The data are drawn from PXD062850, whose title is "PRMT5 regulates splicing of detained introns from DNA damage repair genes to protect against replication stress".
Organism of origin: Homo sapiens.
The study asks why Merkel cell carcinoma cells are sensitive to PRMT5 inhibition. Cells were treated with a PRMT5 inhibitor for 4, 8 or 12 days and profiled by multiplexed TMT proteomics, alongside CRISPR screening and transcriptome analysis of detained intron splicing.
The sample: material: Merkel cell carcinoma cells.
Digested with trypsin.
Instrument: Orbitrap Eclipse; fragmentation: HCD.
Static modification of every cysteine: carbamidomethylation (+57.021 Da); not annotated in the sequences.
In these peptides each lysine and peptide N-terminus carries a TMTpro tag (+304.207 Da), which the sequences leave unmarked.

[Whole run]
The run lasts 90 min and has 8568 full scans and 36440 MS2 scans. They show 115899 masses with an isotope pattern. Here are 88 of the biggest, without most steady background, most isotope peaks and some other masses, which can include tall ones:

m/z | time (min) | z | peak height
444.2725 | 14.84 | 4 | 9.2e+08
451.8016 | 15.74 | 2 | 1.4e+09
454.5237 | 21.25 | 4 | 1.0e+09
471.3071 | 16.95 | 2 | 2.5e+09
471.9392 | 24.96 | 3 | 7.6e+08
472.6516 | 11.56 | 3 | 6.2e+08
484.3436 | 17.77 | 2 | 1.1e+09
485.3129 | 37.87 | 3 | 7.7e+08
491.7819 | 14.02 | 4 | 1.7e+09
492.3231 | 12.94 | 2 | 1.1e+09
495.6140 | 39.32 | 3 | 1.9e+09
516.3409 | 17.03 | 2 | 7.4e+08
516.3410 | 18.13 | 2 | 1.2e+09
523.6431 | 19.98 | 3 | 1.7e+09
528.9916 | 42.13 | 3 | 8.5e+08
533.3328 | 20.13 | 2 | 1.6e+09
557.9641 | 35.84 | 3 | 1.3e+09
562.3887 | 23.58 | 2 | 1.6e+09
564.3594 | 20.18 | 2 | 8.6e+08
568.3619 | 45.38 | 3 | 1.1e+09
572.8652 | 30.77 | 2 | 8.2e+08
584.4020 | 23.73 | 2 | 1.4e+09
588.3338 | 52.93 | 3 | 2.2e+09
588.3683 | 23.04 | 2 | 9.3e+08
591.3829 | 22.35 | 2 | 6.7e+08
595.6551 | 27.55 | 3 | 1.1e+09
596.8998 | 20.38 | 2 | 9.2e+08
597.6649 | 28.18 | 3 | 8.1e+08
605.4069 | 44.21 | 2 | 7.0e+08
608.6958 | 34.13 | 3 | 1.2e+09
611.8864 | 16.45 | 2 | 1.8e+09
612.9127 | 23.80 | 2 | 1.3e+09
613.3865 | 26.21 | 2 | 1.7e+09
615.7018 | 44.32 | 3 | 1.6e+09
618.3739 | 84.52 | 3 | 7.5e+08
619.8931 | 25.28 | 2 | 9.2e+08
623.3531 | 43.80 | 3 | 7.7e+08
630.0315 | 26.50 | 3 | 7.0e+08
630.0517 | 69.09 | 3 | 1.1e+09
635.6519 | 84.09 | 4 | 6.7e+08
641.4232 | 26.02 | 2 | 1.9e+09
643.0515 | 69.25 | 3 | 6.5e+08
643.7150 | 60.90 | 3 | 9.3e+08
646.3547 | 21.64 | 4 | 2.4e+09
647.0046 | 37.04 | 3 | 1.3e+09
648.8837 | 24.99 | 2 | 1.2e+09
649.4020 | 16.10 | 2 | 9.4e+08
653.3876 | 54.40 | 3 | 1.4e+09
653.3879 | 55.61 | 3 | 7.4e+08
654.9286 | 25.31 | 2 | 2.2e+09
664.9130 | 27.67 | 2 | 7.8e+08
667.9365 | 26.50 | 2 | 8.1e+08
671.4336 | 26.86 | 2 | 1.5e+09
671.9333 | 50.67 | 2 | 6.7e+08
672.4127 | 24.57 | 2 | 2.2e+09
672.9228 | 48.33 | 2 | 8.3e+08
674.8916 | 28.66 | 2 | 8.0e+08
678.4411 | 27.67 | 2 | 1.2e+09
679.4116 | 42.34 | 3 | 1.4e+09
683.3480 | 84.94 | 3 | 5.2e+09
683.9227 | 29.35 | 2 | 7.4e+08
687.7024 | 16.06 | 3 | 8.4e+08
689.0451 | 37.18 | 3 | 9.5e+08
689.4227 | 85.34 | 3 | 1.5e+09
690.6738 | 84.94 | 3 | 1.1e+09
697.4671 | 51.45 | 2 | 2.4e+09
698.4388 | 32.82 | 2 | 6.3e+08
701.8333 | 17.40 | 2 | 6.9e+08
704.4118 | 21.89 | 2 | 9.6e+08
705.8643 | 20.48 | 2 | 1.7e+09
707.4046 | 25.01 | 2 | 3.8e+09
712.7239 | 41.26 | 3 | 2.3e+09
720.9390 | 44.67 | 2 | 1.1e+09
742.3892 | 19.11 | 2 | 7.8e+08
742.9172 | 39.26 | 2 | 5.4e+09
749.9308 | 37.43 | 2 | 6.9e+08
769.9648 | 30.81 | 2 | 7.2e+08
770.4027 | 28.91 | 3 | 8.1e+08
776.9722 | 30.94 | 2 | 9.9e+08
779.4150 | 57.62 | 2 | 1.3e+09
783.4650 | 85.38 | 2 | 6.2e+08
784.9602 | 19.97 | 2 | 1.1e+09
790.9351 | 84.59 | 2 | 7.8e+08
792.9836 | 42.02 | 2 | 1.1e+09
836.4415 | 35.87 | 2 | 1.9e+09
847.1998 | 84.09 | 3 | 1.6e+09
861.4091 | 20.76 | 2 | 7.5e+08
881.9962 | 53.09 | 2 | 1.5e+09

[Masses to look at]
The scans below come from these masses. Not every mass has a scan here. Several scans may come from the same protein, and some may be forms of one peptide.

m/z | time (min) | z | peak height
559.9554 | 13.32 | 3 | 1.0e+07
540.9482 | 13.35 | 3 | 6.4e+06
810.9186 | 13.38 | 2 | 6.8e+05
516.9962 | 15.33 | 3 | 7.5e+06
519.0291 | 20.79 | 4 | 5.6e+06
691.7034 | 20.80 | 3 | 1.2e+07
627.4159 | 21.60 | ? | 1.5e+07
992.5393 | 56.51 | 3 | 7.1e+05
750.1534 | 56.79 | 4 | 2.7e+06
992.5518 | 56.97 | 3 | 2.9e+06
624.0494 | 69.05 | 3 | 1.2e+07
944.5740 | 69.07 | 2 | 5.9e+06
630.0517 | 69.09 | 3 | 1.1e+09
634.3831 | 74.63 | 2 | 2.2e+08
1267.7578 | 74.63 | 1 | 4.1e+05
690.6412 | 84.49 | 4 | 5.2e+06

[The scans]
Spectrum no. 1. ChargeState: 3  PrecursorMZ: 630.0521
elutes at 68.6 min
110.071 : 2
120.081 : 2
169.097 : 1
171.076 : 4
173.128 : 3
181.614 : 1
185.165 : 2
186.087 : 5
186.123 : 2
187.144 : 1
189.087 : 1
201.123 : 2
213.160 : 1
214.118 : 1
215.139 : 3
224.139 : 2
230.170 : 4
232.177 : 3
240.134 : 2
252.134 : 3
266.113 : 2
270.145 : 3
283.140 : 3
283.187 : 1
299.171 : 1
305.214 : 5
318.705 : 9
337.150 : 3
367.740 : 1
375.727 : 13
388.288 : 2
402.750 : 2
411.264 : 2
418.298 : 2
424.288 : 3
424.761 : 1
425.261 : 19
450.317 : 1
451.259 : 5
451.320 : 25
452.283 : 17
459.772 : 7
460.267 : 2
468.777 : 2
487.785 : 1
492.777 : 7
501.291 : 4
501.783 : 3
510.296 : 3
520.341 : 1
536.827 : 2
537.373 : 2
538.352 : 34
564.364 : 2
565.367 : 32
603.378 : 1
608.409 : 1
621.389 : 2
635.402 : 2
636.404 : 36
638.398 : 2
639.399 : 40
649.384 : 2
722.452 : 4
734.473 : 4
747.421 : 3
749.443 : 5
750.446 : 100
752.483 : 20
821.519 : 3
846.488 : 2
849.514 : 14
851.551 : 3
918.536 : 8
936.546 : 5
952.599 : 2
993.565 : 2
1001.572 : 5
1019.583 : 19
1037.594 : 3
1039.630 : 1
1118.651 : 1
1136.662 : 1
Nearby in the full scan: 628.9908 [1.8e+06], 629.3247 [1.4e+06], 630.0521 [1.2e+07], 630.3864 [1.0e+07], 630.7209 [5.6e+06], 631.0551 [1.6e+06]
Peak labels: 120.08 F immonium, 171.08 ST-H2O internal, 173.13 TV-CO internal, 185.17 VL-CO internal, 186.09 AN internal, 186.12 NV-CO internal, 187.14 LT-CO internal, 189.09 ST internal, 201.12 TV internal, 213.16 VL internal, 214.12 NV internal, 215.14 LT internal, 299.17 LAN internal, 305.21 whole tag, 367.74 y4-H2O^2, 424.29 a1, 451.32 y1, 452.28 b1, 520.34 y2-H2O, 537.37 a2, 538.35 y2, 565.37 b2, 608.41 a3, 621.39 y3-H2O, 636.40 b3, 639.40 y3, 722.45 a4, 734.47 y4-H2O, 750.45 b4, 752.48 y4, 821.52 a5, 849.51 b5, 851.55 y5, 918.54 b6-H2O, 936.55 b6, 952.60 y6, 1019.58 b7-H2O, 1037.59 b7, 1039.63 y7, 1118.65 b8-H2O, 1136.66 b8
Top hit: FLANVSTVLTSK
Match confidence: confident

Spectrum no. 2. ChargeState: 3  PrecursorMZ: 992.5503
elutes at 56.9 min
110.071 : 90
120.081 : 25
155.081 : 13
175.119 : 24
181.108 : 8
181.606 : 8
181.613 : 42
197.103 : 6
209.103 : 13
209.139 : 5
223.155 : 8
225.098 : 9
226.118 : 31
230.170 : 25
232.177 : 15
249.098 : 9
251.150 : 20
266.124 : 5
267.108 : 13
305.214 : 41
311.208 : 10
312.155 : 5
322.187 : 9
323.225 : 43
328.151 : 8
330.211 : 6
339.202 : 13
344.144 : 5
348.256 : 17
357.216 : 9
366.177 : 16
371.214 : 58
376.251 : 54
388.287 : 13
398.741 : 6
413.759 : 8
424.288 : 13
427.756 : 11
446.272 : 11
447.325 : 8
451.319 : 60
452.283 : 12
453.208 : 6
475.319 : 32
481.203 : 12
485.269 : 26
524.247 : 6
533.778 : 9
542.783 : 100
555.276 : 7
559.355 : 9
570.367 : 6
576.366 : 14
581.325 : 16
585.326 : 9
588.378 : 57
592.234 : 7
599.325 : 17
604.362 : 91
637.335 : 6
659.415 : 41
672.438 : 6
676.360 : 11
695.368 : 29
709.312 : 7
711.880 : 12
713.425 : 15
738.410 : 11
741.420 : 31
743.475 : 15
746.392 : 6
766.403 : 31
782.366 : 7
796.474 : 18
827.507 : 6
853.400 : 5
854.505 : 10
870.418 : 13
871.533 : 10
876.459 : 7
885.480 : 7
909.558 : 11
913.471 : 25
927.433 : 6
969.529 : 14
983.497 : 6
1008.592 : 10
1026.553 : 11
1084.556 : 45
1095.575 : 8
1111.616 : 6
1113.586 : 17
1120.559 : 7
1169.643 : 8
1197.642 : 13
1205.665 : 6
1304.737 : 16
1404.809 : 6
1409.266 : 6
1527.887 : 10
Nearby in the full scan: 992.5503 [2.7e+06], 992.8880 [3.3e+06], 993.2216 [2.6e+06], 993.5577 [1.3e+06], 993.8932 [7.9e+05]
Peak labels: 110.07 H immonium, 155.08 PG internal, 181.11 HA-CO internal, 209.10 HA internal, 223.16 HL-CO internal, 226.12 PGA internal, 249.10 EH-H2O internal, 251.15 HL internal, 267.11 EH internal, 305.21 whole tag, 322.19 LHA internal, 330.21 y3^2, 339.20 LPGA internal, 344.14 LDD internal, 348.26 a1, 366.18 VEH internal, 371.21 b4^2, 376.25 b1, 398.74 y4^2, 427.76 b5^2, 447.33 a2, 451.32 y1, 453.21 SDLH internal, 475.32 b2, 481.20 HLDD internal, 485.27 b6^2, 533.78 b7-H2O^2, 542.78 b7^2, 555.28 PGALSE internal, 570.37 y2-H2O, 576.37 a3, 588.38 y2, 599.33 b8^2, 604.36 b3, 659.42 y3, 676.36 b10^2, 711.88 b11^2, 713.43 a4, 741.42 b4, 796.47 y4, 854.51 b5, 876.46 b14^2, 909.56 y5, 969.53 b6, 1084.56 b7, 1111.62 y7, 1169.64 a8, 1197.64 b8
Top hit: AVEHLDDLPGALSELSDLHAHK
Match confidence: fairly confident

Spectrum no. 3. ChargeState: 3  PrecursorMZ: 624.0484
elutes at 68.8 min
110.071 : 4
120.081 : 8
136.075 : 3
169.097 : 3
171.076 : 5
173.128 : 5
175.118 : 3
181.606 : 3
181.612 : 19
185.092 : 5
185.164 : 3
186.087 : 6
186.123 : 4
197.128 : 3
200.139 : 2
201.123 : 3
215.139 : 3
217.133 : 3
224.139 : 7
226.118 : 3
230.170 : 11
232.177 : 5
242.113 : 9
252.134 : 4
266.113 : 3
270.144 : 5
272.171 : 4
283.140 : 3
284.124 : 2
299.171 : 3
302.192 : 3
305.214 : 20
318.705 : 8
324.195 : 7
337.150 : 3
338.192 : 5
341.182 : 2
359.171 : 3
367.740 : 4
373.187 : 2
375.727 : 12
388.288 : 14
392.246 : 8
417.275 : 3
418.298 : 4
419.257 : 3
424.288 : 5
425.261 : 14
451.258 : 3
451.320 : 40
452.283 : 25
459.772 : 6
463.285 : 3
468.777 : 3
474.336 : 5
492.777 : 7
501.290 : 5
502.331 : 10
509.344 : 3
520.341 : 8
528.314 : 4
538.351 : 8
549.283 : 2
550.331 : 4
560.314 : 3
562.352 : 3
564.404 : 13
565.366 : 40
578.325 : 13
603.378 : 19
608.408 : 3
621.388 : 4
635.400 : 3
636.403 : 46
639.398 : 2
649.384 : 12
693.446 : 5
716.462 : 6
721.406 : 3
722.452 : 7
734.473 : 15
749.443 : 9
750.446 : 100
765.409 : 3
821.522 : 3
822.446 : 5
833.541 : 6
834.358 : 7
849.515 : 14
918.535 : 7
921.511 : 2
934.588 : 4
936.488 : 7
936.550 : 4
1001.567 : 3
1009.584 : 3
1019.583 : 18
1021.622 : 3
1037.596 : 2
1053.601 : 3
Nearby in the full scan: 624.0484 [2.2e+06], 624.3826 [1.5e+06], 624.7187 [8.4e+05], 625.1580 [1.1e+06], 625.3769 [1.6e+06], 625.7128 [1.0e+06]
Peak labels: none made
Top hit: not identified

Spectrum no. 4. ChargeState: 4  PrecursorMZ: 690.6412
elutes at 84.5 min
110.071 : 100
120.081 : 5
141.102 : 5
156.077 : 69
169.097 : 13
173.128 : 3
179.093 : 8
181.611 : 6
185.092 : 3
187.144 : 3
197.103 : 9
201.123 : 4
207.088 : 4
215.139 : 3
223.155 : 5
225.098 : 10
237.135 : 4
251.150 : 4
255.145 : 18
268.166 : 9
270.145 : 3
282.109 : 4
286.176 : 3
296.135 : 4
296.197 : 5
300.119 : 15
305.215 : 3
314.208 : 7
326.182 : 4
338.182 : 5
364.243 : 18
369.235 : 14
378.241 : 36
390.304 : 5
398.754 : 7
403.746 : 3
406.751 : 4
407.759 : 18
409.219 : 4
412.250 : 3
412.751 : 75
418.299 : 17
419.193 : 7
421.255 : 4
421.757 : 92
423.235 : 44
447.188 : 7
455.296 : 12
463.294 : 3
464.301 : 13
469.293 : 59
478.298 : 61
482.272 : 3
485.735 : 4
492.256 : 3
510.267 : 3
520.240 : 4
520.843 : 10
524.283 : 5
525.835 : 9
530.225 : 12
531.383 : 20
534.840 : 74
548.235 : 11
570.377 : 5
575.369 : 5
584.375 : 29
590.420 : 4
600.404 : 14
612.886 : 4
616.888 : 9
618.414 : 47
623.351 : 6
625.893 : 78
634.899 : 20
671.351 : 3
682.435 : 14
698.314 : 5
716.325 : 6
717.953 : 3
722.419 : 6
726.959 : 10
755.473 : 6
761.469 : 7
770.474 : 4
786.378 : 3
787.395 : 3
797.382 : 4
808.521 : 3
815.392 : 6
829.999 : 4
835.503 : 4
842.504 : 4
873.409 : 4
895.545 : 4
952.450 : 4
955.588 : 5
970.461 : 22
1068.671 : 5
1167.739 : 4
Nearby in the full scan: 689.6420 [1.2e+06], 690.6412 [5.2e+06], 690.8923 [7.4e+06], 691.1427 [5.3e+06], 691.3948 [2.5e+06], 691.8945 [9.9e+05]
Peak labels: 110.07 H immonium, 120.08 F immonium, 141.10 PA-CO internal, 156.08 y1, 169.10 PA internal, 173.13 LS-CO internal, 185.09 PS internal, 187.14 TL-CO internal, 197.10 SH-CO internal, 201.12 LS internal, 207.09 SH-H2O internal, 215.14 TL internal, 223.16 HL-CO internal, 225.10 SH internal, 237.14 y2-H2O, 251.15 HL internal, 255.15 y2, 268.17 PAV internal, 270.15 TPA internal, 282.11 PSD-H2O internal, 286.18 TLA internal, 296.14 ASH internal, 296.20 SLL-H2O internal, 300.12 PSD internal, 305.22 whole tag, 314.21 SLL internal, 326.18 y3, 338.18 LSH internal, 369.24 b4-H2O^2, 378.24 b4^2, 390.30 a1, 409.22 LASH internal, 412.75 b5-H2O^2, 418.30 b1, 421.76 b5^2, 423.24 y4, 447.19 PSDF internal, 469.29 b6-H2O^2, 478.30 b6^2, 485.74 y9^2, 524.28 y5, 525.84 b7-H2O^2, 531.38 b2, 534.84 b7^2, 548.24 PSDFT internal, 575.37 b8-H2O^2, 584.38 b8^2, 590.42 a3, 600.40 b3-H2O, 618.41 b3, 625.89 b9-H2O^2, 634.90 b9^2, 671.35 y6, 682.44 b10-H2O^2, 717.95 b11-H2O^2, 726.96 b11^2, 755.47 b4, 761.47 b12-H2O^2, 770.47 b12^2, 786.38 y7, 830.00 b13-H2O^2, 842.50 b5, 873.41 y8, 895.55 b14^2, 952.45 y9-H2O, 955.59 b6, 970.46 y9, 1068.67 b7, 1167.74 b8
Top hit: LLSHSLLVTLASHLPSDFTPAVH
Match confidence: confident

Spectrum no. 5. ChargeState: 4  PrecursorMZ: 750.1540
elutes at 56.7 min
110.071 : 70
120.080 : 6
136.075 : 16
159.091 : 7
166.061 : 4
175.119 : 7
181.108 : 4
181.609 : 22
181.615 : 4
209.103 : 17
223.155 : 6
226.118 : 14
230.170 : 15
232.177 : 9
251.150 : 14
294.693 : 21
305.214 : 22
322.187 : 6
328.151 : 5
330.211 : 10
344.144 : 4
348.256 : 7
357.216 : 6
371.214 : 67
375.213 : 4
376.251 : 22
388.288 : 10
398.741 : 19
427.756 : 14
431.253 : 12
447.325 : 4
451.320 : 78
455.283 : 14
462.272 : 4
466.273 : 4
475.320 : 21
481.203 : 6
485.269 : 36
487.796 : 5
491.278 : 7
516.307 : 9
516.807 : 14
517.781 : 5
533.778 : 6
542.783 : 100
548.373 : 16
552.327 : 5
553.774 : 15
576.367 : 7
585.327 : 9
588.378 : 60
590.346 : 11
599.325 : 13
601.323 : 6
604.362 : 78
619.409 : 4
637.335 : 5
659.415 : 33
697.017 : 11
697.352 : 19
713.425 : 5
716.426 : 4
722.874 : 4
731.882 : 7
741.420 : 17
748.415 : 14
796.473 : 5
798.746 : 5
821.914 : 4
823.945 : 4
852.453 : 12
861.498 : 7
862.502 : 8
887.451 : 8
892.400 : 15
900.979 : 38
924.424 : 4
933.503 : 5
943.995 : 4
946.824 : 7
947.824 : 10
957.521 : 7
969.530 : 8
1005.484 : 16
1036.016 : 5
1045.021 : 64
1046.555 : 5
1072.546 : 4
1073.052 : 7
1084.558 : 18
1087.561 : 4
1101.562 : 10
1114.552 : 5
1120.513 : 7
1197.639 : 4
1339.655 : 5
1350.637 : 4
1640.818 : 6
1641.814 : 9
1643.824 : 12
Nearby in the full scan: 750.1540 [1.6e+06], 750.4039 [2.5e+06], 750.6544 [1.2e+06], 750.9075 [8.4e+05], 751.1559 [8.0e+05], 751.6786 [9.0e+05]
Peak labels: none made
Top hit: unidentified

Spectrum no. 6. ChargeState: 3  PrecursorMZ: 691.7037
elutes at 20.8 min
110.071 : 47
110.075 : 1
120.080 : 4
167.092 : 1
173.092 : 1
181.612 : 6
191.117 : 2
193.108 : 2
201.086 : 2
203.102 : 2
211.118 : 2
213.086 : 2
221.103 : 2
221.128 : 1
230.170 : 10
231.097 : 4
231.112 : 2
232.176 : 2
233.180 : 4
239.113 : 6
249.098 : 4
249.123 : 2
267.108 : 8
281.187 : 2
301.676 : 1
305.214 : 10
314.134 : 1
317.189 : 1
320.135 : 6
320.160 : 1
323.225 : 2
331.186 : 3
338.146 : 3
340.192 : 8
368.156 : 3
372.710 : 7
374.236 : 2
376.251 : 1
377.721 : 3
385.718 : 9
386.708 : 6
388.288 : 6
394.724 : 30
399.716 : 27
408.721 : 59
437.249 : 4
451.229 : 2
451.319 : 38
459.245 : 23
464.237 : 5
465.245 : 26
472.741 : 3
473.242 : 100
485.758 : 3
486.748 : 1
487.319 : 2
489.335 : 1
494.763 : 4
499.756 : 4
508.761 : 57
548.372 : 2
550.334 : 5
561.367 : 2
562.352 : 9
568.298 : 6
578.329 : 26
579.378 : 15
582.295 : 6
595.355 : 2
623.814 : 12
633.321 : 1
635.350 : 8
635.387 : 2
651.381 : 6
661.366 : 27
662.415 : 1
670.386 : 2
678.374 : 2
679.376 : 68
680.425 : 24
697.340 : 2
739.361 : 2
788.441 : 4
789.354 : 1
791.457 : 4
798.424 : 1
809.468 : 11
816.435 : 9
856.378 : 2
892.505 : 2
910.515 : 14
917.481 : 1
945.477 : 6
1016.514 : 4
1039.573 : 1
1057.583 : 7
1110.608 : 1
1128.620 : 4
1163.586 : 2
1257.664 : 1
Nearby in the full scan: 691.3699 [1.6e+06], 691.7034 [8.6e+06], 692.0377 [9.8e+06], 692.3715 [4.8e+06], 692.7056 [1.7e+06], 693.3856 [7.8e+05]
Peak labels: 110.07 H immonium, 120.08 F immonium, 173.09 EA-CO internal, 201.09 EA internal, 203.10 TE-CO internal, 211.12 TH-CO internal, 213.09 TE-H2O internal, 221.10 TH-H2O internal, 221.13 FT-CO internal, 231.10 TE internal, 231.11 FT-H2O internal, 239.11 TH internal, 249.10 HE-H2O internal, 249.12 FT internal, 267.11 HE internal, 305.21 whole tag, 320.14 HEA-H2O internal, 320.16 AFT internal, 338.15 HEA internal, 368.16 THE internal, 399.72 b4-H2O^2, 408.72 b4^2, 437.25 a1, 451.32 y1, 464.24 b5-H2O^2, 465.25 b1, 473.24 b5^2, 499.76 b6-H2O^2, 508.76 b6^2, 550.33 a2, 561.37 y2-H2O, 562.35 y2-NH3, 578.33 b2, 579.38 y2, 582.30 b7^2, 623.81 b8-H2O^2, 651.38 a3, 661.37 b3-H2O, 662.42 y3-H2O, 679.38 b3, 680.43 y3, 697.34 b9^2, 788.44 a4, 791.46 y4-H2O, 798.42 b4-H2O, 809.47 y4, 816.44 b4, 892.51 y5-H2O, 910.52 y5, 917.48 a5, 945.48 b5, 1016.51 b6, 1039.57 y6-H2O, 1057.58 y6, 1110.61 y7-H2O, 1128.62 y7, 1163.59 b7, 1257.66 y8
Top hit: CLTHEAFTETQK
Match confidence: confident

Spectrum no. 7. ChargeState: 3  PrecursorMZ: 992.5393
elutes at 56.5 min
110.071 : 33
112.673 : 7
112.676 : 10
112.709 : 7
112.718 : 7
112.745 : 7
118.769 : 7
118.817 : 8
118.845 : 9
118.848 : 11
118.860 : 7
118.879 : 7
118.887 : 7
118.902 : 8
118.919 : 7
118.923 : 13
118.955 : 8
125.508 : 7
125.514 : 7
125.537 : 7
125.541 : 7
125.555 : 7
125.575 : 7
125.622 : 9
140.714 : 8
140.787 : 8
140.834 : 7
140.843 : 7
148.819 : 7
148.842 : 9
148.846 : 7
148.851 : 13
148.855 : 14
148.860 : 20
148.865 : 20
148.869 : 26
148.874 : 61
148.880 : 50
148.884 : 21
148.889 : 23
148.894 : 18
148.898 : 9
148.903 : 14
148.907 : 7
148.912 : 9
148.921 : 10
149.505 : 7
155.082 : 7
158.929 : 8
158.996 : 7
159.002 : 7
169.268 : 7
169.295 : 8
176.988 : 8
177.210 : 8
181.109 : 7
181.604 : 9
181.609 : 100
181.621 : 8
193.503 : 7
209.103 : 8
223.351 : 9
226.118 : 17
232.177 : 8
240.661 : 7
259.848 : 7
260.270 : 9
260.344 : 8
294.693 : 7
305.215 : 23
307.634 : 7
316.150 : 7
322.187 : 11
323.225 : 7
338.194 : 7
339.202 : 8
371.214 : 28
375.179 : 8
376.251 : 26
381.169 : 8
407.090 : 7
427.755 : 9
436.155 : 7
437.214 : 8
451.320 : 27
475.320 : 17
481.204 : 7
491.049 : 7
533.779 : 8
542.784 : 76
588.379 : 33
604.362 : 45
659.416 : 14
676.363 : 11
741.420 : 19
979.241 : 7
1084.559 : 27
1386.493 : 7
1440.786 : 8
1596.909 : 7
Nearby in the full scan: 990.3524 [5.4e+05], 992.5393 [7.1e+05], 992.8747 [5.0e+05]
Same precursor as scan 2 and at about the same time. The peaks in common include that scan's b4^2, b5^2, b7, b7^2, b10^2, y1, y2 and y3.
Peak labels: 110.07 H immonium, 226.12 PGA internal, 294.69 y2^2, 305.22 whole tag, 316.15 LSD internal, 322.19 LHA internal, 339.20 LPGA internal, 371.21 b4^2, 376.25 b1, 427.76 b5^2, 437.21 DLHA internal, 451.32 y1, 475.32 b2, 481.20 HLDD internal, 533.78 b7-H2O^2, 542.78 b7^2, 588.38 y2, 604.36 b3, 659.42 y3, 676.36 b10^2, 741.42 b4, 1084.56 b7, 1440.79 y10
Top hit: AVEHLDDLPGALSELSDLHAHK
Match confidence: confident

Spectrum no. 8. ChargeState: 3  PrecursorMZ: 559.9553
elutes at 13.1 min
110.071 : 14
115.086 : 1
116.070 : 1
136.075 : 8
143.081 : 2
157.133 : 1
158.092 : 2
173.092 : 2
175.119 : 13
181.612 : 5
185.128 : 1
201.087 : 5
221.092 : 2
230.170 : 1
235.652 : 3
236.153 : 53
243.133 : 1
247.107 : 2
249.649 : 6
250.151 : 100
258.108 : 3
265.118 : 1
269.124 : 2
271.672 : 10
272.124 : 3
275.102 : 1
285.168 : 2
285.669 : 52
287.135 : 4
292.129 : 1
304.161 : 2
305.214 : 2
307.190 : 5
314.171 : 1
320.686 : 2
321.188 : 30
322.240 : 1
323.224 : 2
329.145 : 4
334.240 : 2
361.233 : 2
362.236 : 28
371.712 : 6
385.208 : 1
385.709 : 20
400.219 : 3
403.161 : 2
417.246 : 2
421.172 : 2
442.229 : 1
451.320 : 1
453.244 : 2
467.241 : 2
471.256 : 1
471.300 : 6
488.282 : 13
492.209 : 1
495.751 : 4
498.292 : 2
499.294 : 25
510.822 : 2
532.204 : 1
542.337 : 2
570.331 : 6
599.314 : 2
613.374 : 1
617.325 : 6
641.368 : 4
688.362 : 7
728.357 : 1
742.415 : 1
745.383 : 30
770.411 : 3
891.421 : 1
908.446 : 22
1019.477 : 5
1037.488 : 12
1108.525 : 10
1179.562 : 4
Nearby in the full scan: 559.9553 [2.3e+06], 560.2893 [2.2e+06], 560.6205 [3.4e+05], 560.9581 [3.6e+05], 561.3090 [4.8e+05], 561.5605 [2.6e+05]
Peak labels: 110.07 H immonium, 115.09 AA-CO internal, 136.08 Y immonium, 143.08 AA internal, 157.13 AL-CO internal, 158.09 y1-NH3, 173.09 AE-CO internal, 175.12 y1, 185.13 AL internal, 201.09 AE internal, 221.09 YG internal, 243.13 LE internal, 250.15 b2^2, 258.11 GAE internal, 272.12 AAE internal, 285.67 b3^2, 287.14 y2-NH3, 292.13 YGA internal, 304.16 y2, 305.21 whole tag, 314.17 EAL internal, 321.19 b4^2, 329.15 GAEA internal, 334.24 a1, 362.24 b1, 385.21 AEAL internal, 385.71 b5^2, 400.22 y3-NH3, 417.25 y3, 421.17 AEYG internal, 467.24 b6^2, 471.26 y4-NH3, 471.30 a2, 488.28 y4, 495.75 b7^2, 499.29 b2, 542.34 a3, 570.33 b3, 599.31 y5-H2O, 613.37 a4, 617.33 y5, 641.37 b4, 688.36 y6, 728.36 y7-NH3, 742.42 a5, 745.38 y7, 770.41 b5, 891.42 y8-NH3, 908.45 y8, 1019.48 y9-H2O, 1037.49 y9, 1108.53 y10, 1179.56 y11
Top hit: GHAAEYGAEALER
Match confidence: confident

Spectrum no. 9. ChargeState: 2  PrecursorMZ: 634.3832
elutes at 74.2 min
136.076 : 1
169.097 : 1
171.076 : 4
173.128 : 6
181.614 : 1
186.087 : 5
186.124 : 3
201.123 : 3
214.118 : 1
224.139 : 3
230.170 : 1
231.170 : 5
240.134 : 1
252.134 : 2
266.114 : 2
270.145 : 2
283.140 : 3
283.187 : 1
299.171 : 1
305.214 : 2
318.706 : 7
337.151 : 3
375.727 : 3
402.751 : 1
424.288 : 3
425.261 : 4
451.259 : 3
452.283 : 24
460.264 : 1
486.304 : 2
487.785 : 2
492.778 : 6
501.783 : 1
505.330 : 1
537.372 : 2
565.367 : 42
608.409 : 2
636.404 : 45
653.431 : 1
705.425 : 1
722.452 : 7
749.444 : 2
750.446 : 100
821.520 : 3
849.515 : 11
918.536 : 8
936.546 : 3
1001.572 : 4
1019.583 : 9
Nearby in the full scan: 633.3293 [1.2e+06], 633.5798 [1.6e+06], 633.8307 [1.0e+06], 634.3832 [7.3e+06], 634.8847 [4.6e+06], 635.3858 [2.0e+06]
Compared with scan 1, this peptide measures about 620.38 Da lighter. Shared peaks include scan 1's b1, b2, b3, b4, b5 and b6. Shifted by that mass: scan 1's y5 to 231.17 (y2 here).
Peak labels: 173.13 TV-CO internal, 186.09 AN internal, 186.12 NV-CO internal, 201.12 TV internal, 214.12 NV internal, 231.17 y2, 299.17 LAN internal, 305.21 whole tag, 424.29 a1, 452.28 b1, 537.37 a2, 565.37 b2, 608.41 a3, 636.40 b3, 722.45 a4, 750.45 b4, 821.52 a5, 849.52 b5, 918.54 b6-H2O, 936.55 b6, 1019.58 b7-H2O
Top hit: FLANVSTVL
Match confidence: confident

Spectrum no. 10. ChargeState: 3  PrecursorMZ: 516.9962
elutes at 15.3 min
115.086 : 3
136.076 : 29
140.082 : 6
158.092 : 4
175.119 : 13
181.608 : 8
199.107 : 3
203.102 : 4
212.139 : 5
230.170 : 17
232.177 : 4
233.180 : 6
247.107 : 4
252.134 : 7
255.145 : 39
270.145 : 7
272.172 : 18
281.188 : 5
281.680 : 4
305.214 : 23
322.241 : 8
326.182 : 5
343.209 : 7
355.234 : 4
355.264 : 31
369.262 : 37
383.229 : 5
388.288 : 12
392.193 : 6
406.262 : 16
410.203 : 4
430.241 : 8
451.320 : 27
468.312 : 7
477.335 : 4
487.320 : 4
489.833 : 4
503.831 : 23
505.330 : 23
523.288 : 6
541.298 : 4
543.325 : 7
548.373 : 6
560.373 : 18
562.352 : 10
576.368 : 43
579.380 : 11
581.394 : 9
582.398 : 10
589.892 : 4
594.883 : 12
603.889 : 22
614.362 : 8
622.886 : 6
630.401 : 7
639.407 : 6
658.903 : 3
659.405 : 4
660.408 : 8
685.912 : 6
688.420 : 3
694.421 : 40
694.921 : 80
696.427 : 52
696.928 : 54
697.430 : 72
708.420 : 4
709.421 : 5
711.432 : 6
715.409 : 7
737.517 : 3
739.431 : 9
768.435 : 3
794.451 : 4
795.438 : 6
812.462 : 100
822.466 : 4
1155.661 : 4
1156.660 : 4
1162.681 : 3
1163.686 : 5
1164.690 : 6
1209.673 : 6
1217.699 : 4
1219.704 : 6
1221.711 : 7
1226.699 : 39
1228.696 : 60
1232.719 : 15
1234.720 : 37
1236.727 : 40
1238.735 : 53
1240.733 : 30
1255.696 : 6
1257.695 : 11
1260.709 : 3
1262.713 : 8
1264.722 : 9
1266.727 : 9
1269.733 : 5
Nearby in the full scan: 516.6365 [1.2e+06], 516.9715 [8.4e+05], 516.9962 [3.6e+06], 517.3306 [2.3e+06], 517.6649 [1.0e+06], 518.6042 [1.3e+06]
Peak labels: 158.09 y1-NH3, 175.12 y1, 252.13 PTA-H2O internal, 255.15 y2-NH3, 270.15 PTA internal, 272.17 y2, 305.21 whole tag, 326.18 y3-NH3, 343.21 y3, 369.26 b1^2, 383.23 PTAL internal, 430.24 y4, 468.31 b3^2, 503.83 b4^2, 541.30 PTALSA internal, 543.33 y5, 560.37 b5^2, 594.88 b6-H2O^2, 603.89 b6^2, 614.36 y6, 630.40 b7-H2O^2, 639.41 b7^2, 715.41 y7, 737.52 b1, 794.45 y8-H2O, 795.44 y8-NH3, 812.46 y8
Top hit: KPTALSAPR
Match confidence: confident

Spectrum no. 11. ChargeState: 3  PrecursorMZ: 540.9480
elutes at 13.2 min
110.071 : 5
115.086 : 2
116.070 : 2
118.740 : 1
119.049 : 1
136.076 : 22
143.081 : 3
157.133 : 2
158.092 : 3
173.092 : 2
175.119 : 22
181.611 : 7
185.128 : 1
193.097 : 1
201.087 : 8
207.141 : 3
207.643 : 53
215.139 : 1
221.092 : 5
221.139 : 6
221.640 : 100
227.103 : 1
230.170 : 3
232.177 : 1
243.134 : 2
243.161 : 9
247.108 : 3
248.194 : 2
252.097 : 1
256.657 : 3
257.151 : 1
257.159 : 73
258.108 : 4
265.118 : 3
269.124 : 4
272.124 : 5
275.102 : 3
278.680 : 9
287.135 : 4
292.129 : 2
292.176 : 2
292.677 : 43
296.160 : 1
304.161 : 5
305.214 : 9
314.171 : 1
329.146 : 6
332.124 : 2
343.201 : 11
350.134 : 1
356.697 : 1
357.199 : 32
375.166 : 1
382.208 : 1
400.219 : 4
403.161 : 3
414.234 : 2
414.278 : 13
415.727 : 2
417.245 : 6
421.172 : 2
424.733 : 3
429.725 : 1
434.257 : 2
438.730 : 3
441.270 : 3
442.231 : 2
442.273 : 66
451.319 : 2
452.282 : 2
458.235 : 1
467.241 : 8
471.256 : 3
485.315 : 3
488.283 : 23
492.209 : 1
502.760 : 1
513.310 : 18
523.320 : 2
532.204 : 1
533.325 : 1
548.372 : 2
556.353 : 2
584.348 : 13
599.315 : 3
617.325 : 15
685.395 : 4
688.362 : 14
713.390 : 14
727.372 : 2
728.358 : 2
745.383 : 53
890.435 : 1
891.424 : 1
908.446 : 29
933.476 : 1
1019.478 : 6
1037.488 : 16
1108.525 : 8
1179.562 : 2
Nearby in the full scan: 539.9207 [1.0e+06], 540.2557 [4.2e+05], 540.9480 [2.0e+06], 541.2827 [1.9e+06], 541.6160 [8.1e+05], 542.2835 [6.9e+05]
Against scan 8, the neutral mass is about 57.02 Da lighter. The two peak together, so the shorter may have broken off the longer in the ion source. Recurring here: that scan's y4, y5, y6, y7, y8, y9, y10 and y11. Moved by the same mass, divided by the ion's charge: that scan's b2 to 442.27 (b1 here), b2^2 to 221.64 (b1^2 here), b3 to 513.31 (b2 here), b3^2 to 257.16 (b2^2 here), b4 to 584.35 (b3 here).
Peak labels: 110.07 H immonium, 115.09 AA-CO internal, 136.08 Y immonium, 143.08 AA internal, 157.13 AL-CO internal, 158.09 y1-NH3, 173.09 AE-CO internal, 175.12 y1, 185.13 AL internal, 193.10 YG-CO internal, 201.09 AE internal, 215.14 LE-CO internal, 221.09 YG internal, 221.64 b1^2, 243.13 LE internal, 257.16 b2^2, 258.11 GAE internal, 272.12 AAE internal, 287.14 y2-NH3, 292.13 YGA internal, 292.68 b3^2, 296.16 EAL-H2O internal, 304.16 y2, 305.21 whole tag, 314.17 EAL internal, 329.15 GAEA internal, 332.12 EYG-H2O internal, 350.13 EYG internal, 357.20 b4^2, 400.22 y3-NH3, 414.28 a1, 417.25 y3, 421.17 AEYG internal, 429.73 b5-H2O^2, 438.73 b5^2, 442.27 b1, 458.24 b6-H2O^2, 467.24 b6^2, 471.26 y4-NH3, 485.32 a2, 488.28 y4, 502.76 b7^2, 513.31 b2, 556.35 a3, 584.35 b3, 599.32 y5-H2O, 617.33 y5, 685.40 a4, 688.36 y6, 713.39 b4, 727.37 y7-H2O, 728.36 y7-NH3, 745.38 y7, 890.44 y8-H2O, 891.42 y8-NH3, 908.45 y8, 933.48 b6, 1019.48 y9-H2O, 1037.49 y9, 1108.53 y10, 1179.56 y11
Top hit: HAAEYGAEALER
Match confidence: confident

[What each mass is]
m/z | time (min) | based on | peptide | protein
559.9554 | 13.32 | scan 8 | GHAAEYGAEALER | HBA of Bos taurus (or a close relative), a contaminant
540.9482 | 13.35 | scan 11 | HAAEYGAEALER | HBA of Bos taurus (or a close relative), a contaminant
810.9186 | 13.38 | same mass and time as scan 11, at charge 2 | HAAEYGAEALER | HBA of Bos taurus (or a close relative), a contaminant
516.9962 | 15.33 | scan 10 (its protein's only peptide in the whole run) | KPTALSAPR | MOB3A (rests on one peptide)
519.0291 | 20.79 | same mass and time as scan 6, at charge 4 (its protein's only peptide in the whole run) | CLTHEAFTETQK | SAMD4B (rests on one peptide)
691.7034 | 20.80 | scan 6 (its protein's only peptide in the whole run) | CLTHEAFTETQK | SAMD4B (rests on one peptide)
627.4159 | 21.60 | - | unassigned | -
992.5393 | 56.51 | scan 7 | AVEHLDDLPGALSELSDLHAHK | HBA of Bos taurus (or a close relative), a contaminant
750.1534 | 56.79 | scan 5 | unassigned | -
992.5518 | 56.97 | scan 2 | AVEHLDDLPGALSELSDLHAHK | HBA of Bos taurus (or a close relative), a contaminant
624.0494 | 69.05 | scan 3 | unassigned | -
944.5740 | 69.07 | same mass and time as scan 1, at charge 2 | FLANVSTVLTSK | HBA of Bos taurus (or a close relative), a contaminant
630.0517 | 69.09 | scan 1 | FLANVSTVLTSK | HBA of Bos taurus (or a close relative), a contaminant
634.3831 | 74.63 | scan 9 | FLANVSTVL | HBA of Bos taurus (or a close relative), a contaminant
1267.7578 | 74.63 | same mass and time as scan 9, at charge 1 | FLANVSTVL | HBA of Bos taurus (or a close relative), a contaminant
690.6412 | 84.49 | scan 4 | LLSHSLLVTLASHLPSDFTPAVH | HBA of Bos taurus (or a close relative), a contaminant

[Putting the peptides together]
- Scans 1, 2, 4, 7, 8, 9 and 11: 6 peptides of Hemoglobin subunit alpha (HBA, P01966, Bos taurus), a common contaminant. These scans cover residues 20-32, 70-91, 101-123 and 129-140 of its 142 residues.